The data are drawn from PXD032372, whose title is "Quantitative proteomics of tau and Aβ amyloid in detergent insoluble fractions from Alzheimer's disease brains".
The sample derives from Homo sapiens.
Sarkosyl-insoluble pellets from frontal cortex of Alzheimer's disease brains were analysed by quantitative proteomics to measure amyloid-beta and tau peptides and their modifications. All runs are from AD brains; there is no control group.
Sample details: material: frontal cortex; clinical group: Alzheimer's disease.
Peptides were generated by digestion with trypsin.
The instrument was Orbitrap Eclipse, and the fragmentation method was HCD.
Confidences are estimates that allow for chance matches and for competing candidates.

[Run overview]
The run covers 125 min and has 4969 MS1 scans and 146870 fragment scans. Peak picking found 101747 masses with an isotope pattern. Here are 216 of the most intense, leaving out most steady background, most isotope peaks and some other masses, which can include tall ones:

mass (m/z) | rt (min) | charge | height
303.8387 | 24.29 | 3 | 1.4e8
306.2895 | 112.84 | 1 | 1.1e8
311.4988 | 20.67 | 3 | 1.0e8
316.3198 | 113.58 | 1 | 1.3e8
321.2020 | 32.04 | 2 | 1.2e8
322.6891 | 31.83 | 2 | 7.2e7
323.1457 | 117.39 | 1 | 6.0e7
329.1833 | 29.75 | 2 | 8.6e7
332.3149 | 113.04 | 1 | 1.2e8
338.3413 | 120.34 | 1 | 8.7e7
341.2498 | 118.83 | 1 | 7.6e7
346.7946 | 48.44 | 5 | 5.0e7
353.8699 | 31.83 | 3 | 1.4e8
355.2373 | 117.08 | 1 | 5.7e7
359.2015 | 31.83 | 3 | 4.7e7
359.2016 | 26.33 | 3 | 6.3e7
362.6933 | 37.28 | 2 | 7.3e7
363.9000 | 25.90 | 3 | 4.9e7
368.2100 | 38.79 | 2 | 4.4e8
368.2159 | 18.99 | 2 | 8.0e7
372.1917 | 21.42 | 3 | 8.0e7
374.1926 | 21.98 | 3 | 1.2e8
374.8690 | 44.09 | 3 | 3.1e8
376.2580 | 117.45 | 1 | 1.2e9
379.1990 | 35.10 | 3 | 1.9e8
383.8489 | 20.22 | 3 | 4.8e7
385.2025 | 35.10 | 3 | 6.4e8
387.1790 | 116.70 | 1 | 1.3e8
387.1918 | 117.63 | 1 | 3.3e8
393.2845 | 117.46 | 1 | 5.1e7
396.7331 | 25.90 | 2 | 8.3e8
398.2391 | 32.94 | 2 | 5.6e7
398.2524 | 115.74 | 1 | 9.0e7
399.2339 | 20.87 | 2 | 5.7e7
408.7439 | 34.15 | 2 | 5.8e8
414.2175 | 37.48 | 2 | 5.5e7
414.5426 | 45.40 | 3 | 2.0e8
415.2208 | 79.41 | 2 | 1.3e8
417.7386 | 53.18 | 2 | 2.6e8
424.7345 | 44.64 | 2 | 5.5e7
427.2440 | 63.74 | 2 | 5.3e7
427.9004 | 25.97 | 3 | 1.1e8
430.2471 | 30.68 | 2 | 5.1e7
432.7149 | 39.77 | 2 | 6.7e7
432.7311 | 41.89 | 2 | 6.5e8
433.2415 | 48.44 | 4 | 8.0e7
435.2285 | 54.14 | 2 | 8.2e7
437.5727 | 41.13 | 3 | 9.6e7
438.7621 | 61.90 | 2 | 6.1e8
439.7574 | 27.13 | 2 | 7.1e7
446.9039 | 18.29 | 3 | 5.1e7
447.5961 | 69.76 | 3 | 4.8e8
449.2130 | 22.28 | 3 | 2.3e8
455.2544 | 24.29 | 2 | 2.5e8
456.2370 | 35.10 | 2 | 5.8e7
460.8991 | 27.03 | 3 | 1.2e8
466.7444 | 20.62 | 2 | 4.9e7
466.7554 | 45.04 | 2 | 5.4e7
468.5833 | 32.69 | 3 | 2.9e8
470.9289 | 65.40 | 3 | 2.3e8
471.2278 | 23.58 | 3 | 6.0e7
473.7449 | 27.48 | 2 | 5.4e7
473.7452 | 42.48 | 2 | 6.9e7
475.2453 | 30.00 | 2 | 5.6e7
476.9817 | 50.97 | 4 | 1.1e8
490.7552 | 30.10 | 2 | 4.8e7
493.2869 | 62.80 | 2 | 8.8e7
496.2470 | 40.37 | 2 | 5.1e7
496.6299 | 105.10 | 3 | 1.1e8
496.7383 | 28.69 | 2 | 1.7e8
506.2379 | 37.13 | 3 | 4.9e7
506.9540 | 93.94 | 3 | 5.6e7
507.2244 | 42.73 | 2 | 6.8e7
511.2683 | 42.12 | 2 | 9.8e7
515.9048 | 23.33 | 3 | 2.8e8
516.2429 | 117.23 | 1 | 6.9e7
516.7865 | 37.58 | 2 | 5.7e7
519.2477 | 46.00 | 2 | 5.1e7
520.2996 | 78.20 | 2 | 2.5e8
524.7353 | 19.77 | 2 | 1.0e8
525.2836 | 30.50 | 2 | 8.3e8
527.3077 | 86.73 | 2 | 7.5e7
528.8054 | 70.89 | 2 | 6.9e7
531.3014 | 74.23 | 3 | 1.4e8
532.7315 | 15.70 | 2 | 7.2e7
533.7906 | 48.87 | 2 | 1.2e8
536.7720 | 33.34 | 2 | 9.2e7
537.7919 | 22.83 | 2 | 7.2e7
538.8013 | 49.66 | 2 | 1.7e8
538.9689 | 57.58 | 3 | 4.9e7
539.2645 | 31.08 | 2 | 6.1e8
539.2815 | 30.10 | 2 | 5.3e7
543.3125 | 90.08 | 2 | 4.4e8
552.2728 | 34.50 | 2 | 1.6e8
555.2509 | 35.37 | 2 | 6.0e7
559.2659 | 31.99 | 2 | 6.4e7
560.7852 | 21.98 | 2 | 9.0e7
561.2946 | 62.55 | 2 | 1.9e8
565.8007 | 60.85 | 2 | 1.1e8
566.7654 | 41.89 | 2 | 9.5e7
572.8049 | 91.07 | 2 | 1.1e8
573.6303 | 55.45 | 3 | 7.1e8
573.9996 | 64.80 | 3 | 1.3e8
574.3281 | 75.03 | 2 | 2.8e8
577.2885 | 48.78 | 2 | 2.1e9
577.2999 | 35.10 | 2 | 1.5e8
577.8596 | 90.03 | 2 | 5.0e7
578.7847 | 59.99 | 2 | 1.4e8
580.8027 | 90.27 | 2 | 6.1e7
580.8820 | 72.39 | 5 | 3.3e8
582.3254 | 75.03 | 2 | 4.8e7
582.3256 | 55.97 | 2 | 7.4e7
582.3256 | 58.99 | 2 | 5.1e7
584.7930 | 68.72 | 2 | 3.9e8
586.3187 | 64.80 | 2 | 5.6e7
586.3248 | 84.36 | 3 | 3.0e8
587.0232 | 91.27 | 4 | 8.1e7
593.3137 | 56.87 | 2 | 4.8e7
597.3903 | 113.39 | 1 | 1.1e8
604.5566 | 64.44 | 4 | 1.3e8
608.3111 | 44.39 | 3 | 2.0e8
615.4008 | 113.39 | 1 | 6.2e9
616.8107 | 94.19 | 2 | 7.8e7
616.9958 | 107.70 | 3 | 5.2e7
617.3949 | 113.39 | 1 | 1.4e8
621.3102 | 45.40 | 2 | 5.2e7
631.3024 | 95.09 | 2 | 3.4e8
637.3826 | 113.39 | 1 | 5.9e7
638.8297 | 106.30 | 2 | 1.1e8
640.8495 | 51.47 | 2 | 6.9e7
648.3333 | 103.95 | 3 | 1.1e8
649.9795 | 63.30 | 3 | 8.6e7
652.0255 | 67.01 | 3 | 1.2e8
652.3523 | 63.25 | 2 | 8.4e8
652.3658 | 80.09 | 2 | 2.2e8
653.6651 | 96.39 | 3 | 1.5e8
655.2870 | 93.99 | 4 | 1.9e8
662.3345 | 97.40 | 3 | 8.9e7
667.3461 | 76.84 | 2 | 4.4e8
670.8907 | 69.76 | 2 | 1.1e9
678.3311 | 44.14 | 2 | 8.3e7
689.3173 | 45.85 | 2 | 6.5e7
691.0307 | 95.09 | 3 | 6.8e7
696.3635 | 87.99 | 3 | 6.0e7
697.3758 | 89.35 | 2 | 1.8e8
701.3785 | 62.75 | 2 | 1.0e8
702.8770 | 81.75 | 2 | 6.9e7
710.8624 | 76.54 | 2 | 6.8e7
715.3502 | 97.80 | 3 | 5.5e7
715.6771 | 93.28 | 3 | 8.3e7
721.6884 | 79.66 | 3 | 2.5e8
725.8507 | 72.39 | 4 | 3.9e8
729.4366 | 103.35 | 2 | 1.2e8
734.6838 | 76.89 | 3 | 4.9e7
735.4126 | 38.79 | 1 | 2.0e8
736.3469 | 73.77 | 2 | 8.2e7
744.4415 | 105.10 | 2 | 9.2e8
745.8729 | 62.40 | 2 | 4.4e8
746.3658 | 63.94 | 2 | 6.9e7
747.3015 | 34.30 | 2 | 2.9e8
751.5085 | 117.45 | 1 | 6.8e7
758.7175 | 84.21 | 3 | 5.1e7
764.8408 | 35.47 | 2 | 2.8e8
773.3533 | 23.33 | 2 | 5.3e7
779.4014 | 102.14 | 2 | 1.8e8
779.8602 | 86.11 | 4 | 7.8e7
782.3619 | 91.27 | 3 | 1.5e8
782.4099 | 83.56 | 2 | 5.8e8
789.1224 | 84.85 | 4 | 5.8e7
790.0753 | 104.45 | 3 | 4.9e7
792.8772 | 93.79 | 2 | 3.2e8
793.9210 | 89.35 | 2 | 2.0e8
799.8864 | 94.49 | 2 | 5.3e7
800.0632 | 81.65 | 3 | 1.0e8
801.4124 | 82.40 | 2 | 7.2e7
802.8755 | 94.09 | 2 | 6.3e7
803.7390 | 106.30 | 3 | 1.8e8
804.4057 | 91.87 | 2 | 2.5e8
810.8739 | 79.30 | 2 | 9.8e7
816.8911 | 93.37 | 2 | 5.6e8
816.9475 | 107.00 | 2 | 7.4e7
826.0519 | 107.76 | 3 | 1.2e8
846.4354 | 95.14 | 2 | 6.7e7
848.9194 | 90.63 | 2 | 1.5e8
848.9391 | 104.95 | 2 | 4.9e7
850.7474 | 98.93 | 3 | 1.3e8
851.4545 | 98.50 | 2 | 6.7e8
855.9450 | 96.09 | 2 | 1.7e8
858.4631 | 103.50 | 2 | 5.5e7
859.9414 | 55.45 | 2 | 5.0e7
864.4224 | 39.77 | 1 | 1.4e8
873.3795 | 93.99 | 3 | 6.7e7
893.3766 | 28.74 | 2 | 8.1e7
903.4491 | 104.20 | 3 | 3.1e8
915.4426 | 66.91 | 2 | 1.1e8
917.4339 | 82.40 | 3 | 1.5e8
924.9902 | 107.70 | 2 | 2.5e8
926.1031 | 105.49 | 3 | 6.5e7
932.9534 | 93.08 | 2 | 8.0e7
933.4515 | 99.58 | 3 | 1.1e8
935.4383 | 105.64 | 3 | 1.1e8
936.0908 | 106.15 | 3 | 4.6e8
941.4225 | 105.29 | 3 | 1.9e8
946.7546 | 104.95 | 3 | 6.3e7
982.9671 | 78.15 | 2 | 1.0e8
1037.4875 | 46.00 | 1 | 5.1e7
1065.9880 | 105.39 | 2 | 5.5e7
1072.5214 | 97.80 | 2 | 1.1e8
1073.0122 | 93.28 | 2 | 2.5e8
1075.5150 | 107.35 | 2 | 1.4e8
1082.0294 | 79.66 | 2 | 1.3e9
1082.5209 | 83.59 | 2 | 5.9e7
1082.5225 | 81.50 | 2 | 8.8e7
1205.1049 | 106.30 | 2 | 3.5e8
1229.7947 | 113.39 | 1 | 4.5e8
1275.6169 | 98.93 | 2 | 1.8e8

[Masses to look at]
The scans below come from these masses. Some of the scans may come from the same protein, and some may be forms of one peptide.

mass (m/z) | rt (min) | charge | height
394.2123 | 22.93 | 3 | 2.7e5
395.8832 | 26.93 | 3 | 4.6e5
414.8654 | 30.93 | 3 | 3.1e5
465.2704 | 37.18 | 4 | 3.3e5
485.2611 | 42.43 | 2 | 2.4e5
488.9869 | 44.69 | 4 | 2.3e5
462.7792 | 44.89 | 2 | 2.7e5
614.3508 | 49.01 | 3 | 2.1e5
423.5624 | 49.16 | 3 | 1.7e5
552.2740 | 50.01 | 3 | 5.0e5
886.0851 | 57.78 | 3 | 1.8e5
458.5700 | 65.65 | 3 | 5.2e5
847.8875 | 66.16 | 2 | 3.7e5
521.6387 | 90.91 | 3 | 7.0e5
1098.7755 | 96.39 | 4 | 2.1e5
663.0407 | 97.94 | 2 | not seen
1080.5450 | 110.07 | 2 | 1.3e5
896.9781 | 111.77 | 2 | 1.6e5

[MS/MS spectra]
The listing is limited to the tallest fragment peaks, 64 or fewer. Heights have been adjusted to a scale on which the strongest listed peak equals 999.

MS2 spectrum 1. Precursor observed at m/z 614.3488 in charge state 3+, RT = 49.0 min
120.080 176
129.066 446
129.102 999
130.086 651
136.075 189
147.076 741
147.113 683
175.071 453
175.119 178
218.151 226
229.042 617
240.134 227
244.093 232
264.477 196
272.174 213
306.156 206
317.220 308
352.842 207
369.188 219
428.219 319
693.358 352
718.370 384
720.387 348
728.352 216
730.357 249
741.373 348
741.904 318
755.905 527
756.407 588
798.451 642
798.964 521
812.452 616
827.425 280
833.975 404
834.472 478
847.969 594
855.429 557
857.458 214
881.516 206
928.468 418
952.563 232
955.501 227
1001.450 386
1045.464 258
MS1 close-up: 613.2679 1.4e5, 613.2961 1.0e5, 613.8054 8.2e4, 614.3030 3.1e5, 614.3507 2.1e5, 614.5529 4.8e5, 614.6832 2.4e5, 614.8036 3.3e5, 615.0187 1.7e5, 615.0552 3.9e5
Peak identities:
- y1 +K, 147.113
- y2 +A, 218.151
- y8, 881.516
- y9 +A, 952.563
- b3 +[-17.0265]-QTR, 369.188
- b6 +PVQ, 693.358
- b13²⁺, 720.387
- b14²⁺ +A, 755.905
- b15²⁺ +L, 812.452
- b16²⁺ +A, 847.969
- y1-H2O, 129.102
- y1-NH3, 130.086
- b14²⁺ iso1, 756.407
Sequences that fit:
  [-17.0265]-QTRPVQPVAPRPEALAK - 99%
From: Guanine nucleotide exchange factor DBS (MCF2L, O15068)

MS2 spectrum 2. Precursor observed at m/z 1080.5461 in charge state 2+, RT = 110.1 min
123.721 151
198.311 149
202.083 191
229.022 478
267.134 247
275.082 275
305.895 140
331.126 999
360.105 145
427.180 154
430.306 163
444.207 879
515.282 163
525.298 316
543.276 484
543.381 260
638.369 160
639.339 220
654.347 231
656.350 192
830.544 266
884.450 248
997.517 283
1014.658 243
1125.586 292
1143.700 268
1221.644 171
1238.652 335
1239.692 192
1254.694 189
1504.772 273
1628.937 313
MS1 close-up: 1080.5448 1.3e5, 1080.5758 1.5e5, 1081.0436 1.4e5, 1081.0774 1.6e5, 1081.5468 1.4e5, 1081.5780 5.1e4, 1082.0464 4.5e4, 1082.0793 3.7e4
Peak identities:
- y4, 430.306
- y5 +L, 543.381
- y8 +SSI, 830.544
- y10 +AL, 1014.658
- y11 +E, 1143.700
- y15, 1628.937
- b2 +NC[+57.0215], 275.082
Sequences that fit:
  NC[+57.0215]EGAEDLQEALSSILGILK - 90%
From: Guanine nucleotide exchange factor DBS (MCF2L, O15068)

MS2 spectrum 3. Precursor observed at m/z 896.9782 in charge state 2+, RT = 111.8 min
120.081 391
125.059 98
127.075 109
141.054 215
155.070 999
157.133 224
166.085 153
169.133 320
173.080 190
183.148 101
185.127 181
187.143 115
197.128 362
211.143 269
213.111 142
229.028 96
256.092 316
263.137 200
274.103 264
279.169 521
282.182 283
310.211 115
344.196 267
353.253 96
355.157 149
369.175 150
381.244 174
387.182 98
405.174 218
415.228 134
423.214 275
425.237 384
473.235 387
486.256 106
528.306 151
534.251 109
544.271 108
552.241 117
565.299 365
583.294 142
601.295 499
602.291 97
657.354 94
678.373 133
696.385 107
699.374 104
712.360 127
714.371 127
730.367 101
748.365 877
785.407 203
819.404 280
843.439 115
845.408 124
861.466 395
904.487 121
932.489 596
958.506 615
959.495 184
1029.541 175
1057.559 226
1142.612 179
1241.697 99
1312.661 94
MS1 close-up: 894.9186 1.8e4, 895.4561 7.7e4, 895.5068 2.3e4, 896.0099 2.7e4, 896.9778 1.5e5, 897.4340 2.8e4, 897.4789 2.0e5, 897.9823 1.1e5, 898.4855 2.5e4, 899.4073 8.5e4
Peak identities:
- y1 +F, 166.085
- y2 +L, 279.169
- y8, 861.466
- b2 +AL, 185.127
- b3 +P, 282.182
- b4 +V, 381.244
- b5 +F, 528.306
- b6 +E, 657.354
- b7 +Q, 785.407
- b8 +F, 932.489
- b9 +P, 1029.541
- b10 +L, 1142.612
- b11 +V, 1241.697
- y5-H2O, 534.251
- y8-H2O, 843.439
- a2, 157.133
- a4, 353.253
- a8, 904.487
- int(DGT-H2O), 256.092
- int(DGT), 274.103
- int(LPV), 310.211
- int(PVF), 344.196
- int(FEQ), 405.174
- int(PLVD), 425.237
- int(PVFE), 473.235
- int(FEQF), 552.241
- int(PVFEQ), 601.295
- int(PVFEQF), 748.365
- immonium F, 120.081
Sequences that fit:
  ALPVFEQFPLVDGTLF - 99%
From: Headcase protein homolog (HECA, Q9UBI9)

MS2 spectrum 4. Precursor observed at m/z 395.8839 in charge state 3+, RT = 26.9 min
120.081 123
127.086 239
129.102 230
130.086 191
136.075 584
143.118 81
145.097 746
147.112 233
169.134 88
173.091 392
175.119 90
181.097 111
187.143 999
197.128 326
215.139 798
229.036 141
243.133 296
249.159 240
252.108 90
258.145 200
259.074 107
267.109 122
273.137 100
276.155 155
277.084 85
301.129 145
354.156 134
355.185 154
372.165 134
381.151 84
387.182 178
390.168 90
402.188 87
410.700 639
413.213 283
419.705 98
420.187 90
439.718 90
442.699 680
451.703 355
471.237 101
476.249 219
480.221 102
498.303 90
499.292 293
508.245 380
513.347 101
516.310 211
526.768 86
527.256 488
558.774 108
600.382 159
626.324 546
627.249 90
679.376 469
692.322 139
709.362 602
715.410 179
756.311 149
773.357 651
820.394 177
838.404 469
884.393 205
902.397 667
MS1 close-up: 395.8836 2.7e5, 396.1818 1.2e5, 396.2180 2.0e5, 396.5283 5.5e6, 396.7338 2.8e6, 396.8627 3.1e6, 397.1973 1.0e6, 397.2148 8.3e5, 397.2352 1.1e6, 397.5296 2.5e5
Peak identities:
- y1 +K, 147.112
- y4 +IRP, 513.347
- y5 +S, 600.382
- y6 +D, 715.410
- b2 +HY, 301.129
- b3 +A, 372.165
- b4 +V, 471.237
- y1-H2O, 129.102
- y1-NH3, 130.086
- b3-H2O, 354.156
- a2, 273.137
- immonium Y, 136.075
Sequences that fit:
  HYAVDSIRPK - 90%
From: Guanine nucleotide exchange factor DBS (MCF2L, O15068)
Likely interfering peptide: ATLEM[+15.9949]VNHEK [z=3] - b2 173.091, y2 276.155, y3 413.213, y4 527.256, y5 626.324, y6 773.357, y7 902.397

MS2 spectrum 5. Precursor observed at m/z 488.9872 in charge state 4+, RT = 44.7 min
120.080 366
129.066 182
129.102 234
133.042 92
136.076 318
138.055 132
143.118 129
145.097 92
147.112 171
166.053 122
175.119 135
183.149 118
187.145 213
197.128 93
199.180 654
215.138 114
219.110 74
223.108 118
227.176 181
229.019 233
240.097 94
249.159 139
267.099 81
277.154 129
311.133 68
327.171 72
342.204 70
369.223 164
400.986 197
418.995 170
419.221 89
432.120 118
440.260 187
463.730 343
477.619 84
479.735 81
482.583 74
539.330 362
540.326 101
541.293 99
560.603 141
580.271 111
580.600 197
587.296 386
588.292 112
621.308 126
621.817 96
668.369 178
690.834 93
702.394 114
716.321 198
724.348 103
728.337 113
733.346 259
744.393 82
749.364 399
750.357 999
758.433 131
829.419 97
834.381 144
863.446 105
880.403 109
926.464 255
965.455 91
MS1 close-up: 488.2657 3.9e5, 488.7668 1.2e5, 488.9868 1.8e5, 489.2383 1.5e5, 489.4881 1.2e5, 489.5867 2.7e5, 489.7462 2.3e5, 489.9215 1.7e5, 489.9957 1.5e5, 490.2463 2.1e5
Peak identities:
- y1 +R, 175.119
- y3 +PP, 369.223
- y4 +A, 440.260
- y5 +V, 539.330
- y6 +E, 668.369
- y8 +C[+57.0215]H, 965.455
- y10²⁺ +YL, 621.308
- y12²⁺ +SH, 733.346
- y14²⁺ +DS, 834.381
- y15³⁺ +A, 580.271
- b2 +LT, 215.138
- y12-H2O²⁺, 724.348
- b2-H2O, 197.128
- a2, 187.145
- immonium C(cam), 133.042
- immonium Y, 136.076
- y15³⁺ iso1, 580.600
Sequences that fit:
  LTADSSHYLC[+57.0215]HEVAPPR - 99%
From: Non-receptor tyrosine-protein kinase TYK2 (TYK2, P29597)

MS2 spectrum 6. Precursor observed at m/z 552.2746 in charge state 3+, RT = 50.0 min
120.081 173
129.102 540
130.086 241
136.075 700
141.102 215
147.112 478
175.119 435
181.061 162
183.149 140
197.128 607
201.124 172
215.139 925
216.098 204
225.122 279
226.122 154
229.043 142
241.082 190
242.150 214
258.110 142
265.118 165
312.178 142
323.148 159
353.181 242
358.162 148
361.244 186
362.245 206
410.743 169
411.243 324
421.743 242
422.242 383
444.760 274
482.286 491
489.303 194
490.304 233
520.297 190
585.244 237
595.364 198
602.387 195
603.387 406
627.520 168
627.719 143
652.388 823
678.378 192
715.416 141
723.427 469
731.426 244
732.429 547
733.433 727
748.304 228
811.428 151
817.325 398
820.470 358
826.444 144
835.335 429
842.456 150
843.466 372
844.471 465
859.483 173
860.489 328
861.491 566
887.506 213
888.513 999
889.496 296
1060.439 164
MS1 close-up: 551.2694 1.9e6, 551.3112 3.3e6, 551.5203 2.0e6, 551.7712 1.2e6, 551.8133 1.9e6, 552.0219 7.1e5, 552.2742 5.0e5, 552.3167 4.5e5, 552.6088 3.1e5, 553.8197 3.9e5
Peak identities:
- y1 +R, 175.119
- y2 +H, 312.178
- y3 +V, 411.243
- y4 +A, 482.286
- y5 +L, 595.364
- y6 +G, 652.388
- y7 +A, 723.427
- y8 +P, 820.470
- y8²⁺, 410.743
- b3 +NAH, 323.148
- b5 +FD, 585.244
- b6 +Y, 748.304
- b7 +S, 835.335
- b10 +PAG, 1060.439
- y9-H2O, 889.496
- b7-H2O, 817.325
- int(AGL), 242.150
- immonium F, 120.081
- immonium Y, 136.075
Sequences that fit:
  NAHFDYSPAGLAVHR - 99%
From: Headcase protein homolog (HECA, Q9UBI9)
Likely interfering peptide: ELQELQTIK [z=2] - y1 147.112, y3 361.244, y4 489.303, y5 602.387, y6 731.426, y7 859.483

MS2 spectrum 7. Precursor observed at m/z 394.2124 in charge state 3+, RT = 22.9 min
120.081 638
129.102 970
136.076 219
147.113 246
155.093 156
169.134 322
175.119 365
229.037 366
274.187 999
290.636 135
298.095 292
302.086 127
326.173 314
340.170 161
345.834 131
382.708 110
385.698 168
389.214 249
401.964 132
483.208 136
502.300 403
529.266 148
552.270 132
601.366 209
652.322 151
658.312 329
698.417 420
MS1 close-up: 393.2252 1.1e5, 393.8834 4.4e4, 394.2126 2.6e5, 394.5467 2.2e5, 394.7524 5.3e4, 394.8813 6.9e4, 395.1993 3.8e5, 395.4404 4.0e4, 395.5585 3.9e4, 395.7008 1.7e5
Peak identities:
- y1 +R, 175.119
- y2 +V, 274.187
- y3 +D, 389.214
- y4 +I, 502.300
- y5 +V, 601.366
- y6 +P, 698.417
- b2 +HC[+57.0215], 298.095
- b4 +GK, 483.208
- b5²⁺ +P, 290.636
- b6²⁺ +V, 340.170
Sequences that fit:
  HC[+57.0215]GKPVIDVR - 99%
From: Headcase protein homolog (HECA, Q9UBI9)

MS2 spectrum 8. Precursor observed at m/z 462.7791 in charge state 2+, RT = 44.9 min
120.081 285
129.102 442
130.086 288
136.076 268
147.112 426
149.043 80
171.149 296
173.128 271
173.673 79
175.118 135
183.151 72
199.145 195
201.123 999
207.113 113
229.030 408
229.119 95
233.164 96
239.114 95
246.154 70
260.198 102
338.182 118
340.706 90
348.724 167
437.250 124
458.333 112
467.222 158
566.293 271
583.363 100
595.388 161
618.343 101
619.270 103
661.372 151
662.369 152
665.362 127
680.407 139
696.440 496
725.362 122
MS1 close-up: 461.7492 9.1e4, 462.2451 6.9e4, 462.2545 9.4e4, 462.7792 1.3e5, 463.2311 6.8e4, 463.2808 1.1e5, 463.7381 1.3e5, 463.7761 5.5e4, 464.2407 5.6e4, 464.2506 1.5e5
Peak identities:
- y1 +K, 147.112
- y2 +L, 260.198
- y4 +VV, 458.333
- y5 +H, 595.388
- y6 +T, 696.440
- y6²⁺, 348.724
- b2 +DI, 229.119
- b4 +TH, 467.222
- b5 +V, 566.293
- b6 +V, 665.362
- y1-H2O, 129.102
- y1-NH3, 130.086
- a2, 201.123
- int(VV-CO), 171.149
- int(VV), 199.145
- int(TH), 239.114
- int(THV), 338.182
- int(THVV), 437.250
Sequences that fit:
  DITHVVLK - 99%
From: Non-receptor tyrosine-protein kinase TYK2 (TYK2, P29597)

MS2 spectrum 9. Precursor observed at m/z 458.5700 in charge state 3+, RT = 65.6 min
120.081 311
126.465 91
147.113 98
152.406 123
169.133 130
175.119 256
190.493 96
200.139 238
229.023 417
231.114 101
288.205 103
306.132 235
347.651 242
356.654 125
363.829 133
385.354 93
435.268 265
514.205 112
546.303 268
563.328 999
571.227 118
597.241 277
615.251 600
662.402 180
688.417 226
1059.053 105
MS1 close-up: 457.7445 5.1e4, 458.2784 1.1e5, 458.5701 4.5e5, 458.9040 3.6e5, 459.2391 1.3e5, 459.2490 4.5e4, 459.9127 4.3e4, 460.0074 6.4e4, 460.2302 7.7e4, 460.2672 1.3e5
Peak identities:
- y1 +R, 175.119
- y2 +L, 288.205
- y3 +F, 435.268
- y4 +Q, 563.328
- y5 +V, 662.402
- b5, 514.205
- b6 +T, 615.251
- b7²⁺ +P, 356.654
- y4-NH3, 546.303
- b6-H2O, 597.241
- b7-H2O²⁺, 347.651
- immonium F, 120.081
Sequences that fit:
  GGHFDTPVQFLR - 99%
From: Headcase protein homolog (HECA, Q9UBI9)

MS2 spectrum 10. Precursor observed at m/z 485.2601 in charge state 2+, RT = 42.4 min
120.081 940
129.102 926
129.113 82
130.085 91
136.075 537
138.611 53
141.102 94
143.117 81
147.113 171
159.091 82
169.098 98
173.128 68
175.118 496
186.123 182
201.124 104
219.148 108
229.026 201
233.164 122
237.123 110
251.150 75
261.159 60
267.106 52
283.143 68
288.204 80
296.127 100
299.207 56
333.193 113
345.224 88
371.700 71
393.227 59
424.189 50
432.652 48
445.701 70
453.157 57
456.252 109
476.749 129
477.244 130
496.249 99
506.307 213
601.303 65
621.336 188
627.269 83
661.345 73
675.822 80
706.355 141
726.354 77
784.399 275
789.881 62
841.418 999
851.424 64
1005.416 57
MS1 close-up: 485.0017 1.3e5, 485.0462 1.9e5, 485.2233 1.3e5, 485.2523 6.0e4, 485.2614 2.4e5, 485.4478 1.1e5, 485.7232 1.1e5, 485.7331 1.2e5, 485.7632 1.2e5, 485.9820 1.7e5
Peak identities:
- y1 +R, 175.118
- y3 +AF, 393.227
- y4 +L, 506.307
- y5 +D, 621.336
- y6 +Y, 784.399
- y7 +G, 841.418
- b2 +KG, 186.123
- b2-NH3, 169.098
- p-NH3²⁺, 476.749
- immonium F, 120.081
- immonium R, 129.113
- immonium Y, 136.075
Sequences that fit:
  KGYDLAFR - 99%
From: Headcase protein homolog (HECA, Q9UBI9)

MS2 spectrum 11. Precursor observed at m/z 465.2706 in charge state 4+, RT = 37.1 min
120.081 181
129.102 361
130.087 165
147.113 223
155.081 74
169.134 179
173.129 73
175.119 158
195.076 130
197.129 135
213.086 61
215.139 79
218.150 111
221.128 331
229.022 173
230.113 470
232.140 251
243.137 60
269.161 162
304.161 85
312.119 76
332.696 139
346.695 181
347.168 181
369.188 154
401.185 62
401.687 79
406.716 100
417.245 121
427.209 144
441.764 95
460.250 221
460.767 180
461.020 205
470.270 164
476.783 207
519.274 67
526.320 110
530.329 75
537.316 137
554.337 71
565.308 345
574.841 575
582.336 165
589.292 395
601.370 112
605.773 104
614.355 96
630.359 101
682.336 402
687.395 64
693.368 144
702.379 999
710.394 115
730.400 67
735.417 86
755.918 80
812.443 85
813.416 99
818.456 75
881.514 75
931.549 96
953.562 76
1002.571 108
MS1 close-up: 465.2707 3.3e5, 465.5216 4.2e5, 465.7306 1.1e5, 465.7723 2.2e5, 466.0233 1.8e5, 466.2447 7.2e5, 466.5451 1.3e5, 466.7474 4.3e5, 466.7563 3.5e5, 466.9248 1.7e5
Relative to scan 1, this peptide measures about 17.03 Da heavier. Recurring here: that scan's y1, y2 and y8. Moved by the same mass: scan 1's b6 to 710.394.
Peak identities:
- y1 +K, 147.113
- y2 +A, 218.150
- y8, 881.514
- y9²⁺ +A, 476.783
- y10²⁺ +V, 526.320
- y11²⁺ +P, 574.841
- b2 +QT, 230.113
- b5 +RPV, 582.336
- b6 +Q, 710.394
- y1-H2O, 129.102
- y1-NH3, 130.087
- y12-NH3²⁺, 630.359
- b2-NH3, 213.086
- b3-NH3, 369.188
- b5-NH3, 565.308
- b6-NH3, 693.368
- b6-H2O²⁺, 346.695
- a5, 554.337
- p-H2O⁴⁺, 460.767
- p-NH3⁴⁺, 461.020
Sequences that fit:
  QTRPVQPVAPRPEALAK - 99%
From: Guanine nucleotide exchange factor DBS (MCF2L, O15068)

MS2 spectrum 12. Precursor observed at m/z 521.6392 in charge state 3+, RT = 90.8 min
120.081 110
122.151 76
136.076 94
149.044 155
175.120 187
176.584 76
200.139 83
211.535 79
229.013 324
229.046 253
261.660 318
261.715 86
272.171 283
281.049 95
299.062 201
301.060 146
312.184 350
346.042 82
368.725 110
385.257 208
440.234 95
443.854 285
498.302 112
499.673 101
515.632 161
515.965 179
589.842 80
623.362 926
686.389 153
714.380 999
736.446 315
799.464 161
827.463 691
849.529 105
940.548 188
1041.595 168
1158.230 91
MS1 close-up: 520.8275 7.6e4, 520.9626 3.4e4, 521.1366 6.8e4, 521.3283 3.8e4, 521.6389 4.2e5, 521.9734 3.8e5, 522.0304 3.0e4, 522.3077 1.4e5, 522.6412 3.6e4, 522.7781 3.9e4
Peak identities:
- y1 +R, 175.120
- y2 +P, 272.171
- y3 +I, 385.257
- y4²⁺ +H, 261.660
- y5 +T, 623.362
- y5²⁺, 312.184
- y6 +L, 736.446
- y6²⁺, 368.725
- y7 +L, 849.529
- y10²⁺ +LSE, 589.842
- b4, 498.302
- b6 +SE, 714.380
- b7 +L, 827.463
- b8 +L, 940.548
- b9 +T, 1041.595
- b12-NH3²⁺, 686.389
- a7, 799.464
- p-H2O³⁺, 515.632
- p-NH3³⁺, 515.965
Sequences that fit:
  RLDLSELLTHIPR - 99%
From: Headcase protein homolog (HECA, Q9UBI9)

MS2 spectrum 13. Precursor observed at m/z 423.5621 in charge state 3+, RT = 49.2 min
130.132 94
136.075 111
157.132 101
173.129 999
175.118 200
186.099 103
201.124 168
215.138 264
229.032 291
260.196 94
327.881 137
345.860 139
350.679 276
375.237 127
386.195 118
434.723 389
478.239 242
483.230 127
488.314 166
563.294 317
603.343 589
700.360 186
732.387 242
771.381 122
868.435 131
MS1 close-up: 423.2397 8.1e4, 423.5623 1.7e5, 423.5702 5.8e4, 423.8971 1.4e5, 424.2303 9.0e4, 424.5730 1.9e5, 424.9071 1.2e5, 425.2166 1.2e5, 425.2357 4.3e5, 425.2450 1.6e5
Peak identities:
- y1 +R, 175.118
- y5, 563.294
- y6 +H, 700.360
- y6²⁺, 350.679
- y7 +A, 771.381
- y7²⁺, 386.195
- y8 +P, 868.435
- y8²⁺, 434.723
- y9²⁺ +S, 478.239
- b2 +SI, 201.124
- a2, 173.129
Sequences that fit:
  SILSPAHFSGPR - 99%
From: Headcase protein homolog (HECA, Q9UBI9)

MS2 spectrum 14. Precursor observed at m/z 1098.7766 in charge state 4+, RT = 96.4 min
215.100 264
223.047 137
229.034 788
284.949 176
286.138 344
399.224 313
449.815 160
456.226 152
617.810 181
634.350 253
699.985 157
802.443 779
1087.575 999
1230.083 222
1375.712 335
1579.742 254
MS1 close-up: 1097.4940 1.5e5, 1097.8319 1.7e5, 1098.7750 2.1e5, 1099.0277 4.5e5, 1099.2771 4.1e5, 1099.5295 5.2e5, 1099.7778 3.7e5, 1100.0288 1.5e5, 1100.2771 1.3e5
Peak identities: no assignments
Sequences that fit: no peptide assigned

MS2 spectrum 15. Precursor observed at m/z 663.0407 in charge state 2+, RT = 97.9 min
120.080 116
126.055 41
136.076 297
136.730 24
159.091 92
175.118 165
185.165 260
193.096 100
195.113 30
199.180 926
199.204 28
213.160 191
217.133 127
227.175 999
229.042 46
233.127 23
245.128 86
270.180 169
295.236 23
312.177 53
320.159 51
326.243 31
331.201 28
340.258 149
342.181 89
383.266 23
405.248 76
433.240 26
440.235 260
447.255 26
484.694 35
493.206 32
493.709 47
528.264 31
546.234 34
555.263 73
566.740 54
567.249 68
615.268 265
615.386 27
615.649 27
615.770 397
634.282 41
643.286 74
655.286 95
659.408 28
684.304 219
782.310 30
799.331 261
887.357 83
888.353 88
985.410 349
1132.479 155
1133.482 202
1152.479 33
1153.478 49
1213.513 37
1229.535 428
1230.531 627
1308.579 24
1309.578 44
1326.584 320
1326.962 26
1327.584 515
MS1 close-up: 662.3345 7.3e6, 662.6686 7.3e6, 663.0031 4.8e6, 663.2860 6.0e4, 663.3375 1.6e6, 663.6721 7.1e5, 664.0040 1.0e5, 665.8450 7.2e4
Peak identities: no assignments
Sequences that fit: none found

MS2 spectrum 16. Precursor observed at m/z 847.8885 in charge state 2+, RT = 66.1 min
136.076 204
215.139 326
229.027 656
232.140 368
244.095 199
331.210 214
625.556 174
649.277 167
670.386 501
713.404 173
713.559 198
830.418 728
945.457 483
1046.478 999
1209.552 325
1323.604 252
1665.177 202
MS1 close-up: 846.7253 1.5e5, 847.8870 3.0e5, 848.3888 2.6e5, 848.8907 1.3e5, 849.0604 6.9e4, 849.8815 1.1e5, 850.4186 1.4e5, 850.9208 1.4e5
Peak identities:
- y2 +GR, 232.140
- y3 +V, 331.210
- y6 +PEL, 670.386
- y7 +C[+57.0215], 830.418
- y8 +D, 945.457
- y9 +T, 1046.478
- y10 +Y, 1209.552
- y11 +N, 1323.604
- b5, 649.277
- a2, 215.139
- int(EN), 244.095
- immonium Y, 136.076
Sequences that fit:
  ELENYTDC[+57.0215]PELVGR - 99%
From: Guanine nucleotide exchange factor DBS (MCF2L, O15068)

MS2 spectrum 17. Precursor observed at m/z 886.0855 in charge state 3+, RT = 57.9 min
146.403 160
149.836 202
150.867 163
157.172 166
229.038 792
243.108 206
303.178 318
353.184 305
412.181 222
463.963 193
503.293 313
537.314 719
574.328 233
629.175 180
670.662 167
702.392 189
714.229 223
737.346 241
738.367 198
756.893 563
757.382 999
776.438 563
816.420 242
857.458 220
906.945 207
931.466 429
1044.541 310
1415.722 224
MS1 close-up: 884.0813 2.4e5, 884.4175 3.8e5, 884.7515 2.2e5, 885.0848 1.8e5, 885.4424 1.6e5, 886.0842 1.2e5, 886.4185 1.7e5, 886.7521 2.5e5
Peak identities:
- y2 +QR, 303.178
- y4 +TV, 503.293
- y5 +A, 574.328
- y6 +Q, 702.392
- y7 +N, 816.420
- y8 +D, 931.466
- y9 +L, 1044.541
- y16²⁺, 906.945
- b3-H2O, 353.184
Sequences that fit:
  ELQAEGSEPSVNQDQLDNQATVQR - 90%
From: Guanine nucleotide exchange factor DBS (MCF2L, O15068)

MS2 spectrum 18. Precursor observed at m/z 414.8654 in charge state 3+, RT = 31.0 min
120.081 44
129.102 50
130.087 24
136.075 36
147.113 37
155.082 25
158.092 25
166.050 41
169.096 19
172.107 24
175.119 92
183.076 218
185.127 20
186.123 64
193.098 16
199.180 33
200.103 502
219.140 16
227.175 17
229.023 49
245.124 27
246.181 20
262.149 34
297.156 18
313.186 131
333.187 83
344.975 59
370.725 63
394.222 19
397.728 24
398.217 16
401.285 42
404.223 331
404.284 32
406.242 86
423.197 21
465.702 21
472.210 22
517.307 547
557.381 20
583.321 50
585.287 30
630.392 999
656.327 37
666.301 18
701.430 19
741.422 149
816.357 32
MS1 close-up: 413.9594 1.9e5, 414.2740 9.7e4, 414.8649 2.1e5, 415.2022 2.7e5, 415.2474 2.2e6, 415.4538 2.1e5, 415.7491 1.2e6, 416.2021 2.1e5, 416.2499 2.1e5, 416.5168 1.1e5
Peak identities:
- y1 +R, 175.119
- y3 +C[+57.0215]H, 472.210
- y4 +L, 585.287
- y5 +A, 656.327
- y6 +C[+57.0215], 816.357
- y7²⁺ +N, 465.702
- b3 +NVV, 313.186
- y1-NH3, 158.092
- a2, 186.123
Sequences that fit:
  NVVNC[+57.0215]ALC[+57.0215]HR - 90%
From: Headcase protein homolog (HECA, Q9UBI9)

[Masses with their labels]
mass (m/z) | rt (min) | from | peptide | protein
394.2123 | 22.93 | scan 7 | HC[+57.0215]GKPVIDVR | HECA
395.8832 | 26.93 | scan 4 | HYAVDSIRPK | MCF2L
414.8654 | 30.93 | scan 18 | NVVNC[+57.0215]ALC[+57.0215]HR | HECA
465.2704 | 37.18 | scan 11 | QTRPVQPVAPRPEALAK | MCF2L
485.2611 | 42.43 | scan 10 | KGYDLAFR | HECA
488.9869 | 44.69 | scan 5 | LTADSSHYLC[+57.0215]HEVAPPR | TYK2
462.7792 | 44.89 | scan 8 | DITHVVLK | TYK2
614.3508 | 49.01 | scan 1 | [-17.0265]-QTRPVQPVAPRPEALAK | MCF2L
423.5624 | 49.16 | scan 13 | SILSPAHFSGPR | HECA
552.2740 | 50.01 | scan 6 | NAHFDYSPAGLAVHR | HECA
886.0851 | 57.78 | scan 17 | ELQAEGSEPSVNQDQLDNQATVQR | MCF2L
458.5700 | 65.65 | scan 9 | GGHFDTPVQFLR | HECA
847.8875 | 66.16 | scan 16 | ELENYTDC[+57.0215]PELVGR | MCF2L
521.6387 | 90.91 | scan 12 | RLDLSELLTHIPR | HECA
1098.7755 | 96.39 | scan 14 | unassigned | -
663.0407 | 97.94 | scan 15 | unassigned | -
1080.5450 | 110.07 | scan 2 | NC[+57.0215]EGAEDLQEALSSILGILK | MCF2L
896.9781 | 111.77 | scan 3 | ALPVFEQFPLVDGTLF | HECA

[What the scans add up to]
- Scans 1, 2, 4, 11, 16 and 17: 5 peptides of Guanine nucleotide exchange factor DBS (MCF2L, O15068). These scans cover residues 301-324, 423-432, 561-577, 699-712 and 787-806 of its 1137 residues.
- Scans 3, 6, 7, 9, 10, 12, 13 and 18: 8 peptides of Headcase protein homolog (HECA, Q9UBI9). These scans cover residues 167-174, 278-289, 319-358, 394-419 and 496-505 of its 543 residues.
- Scans 5 and 8: 2 peptides of Non-receptor tyrosine-protein kinase TYK2 (TYK2, P29597). These scans cover residues 382-389 and 426-442 of its 1187 residues.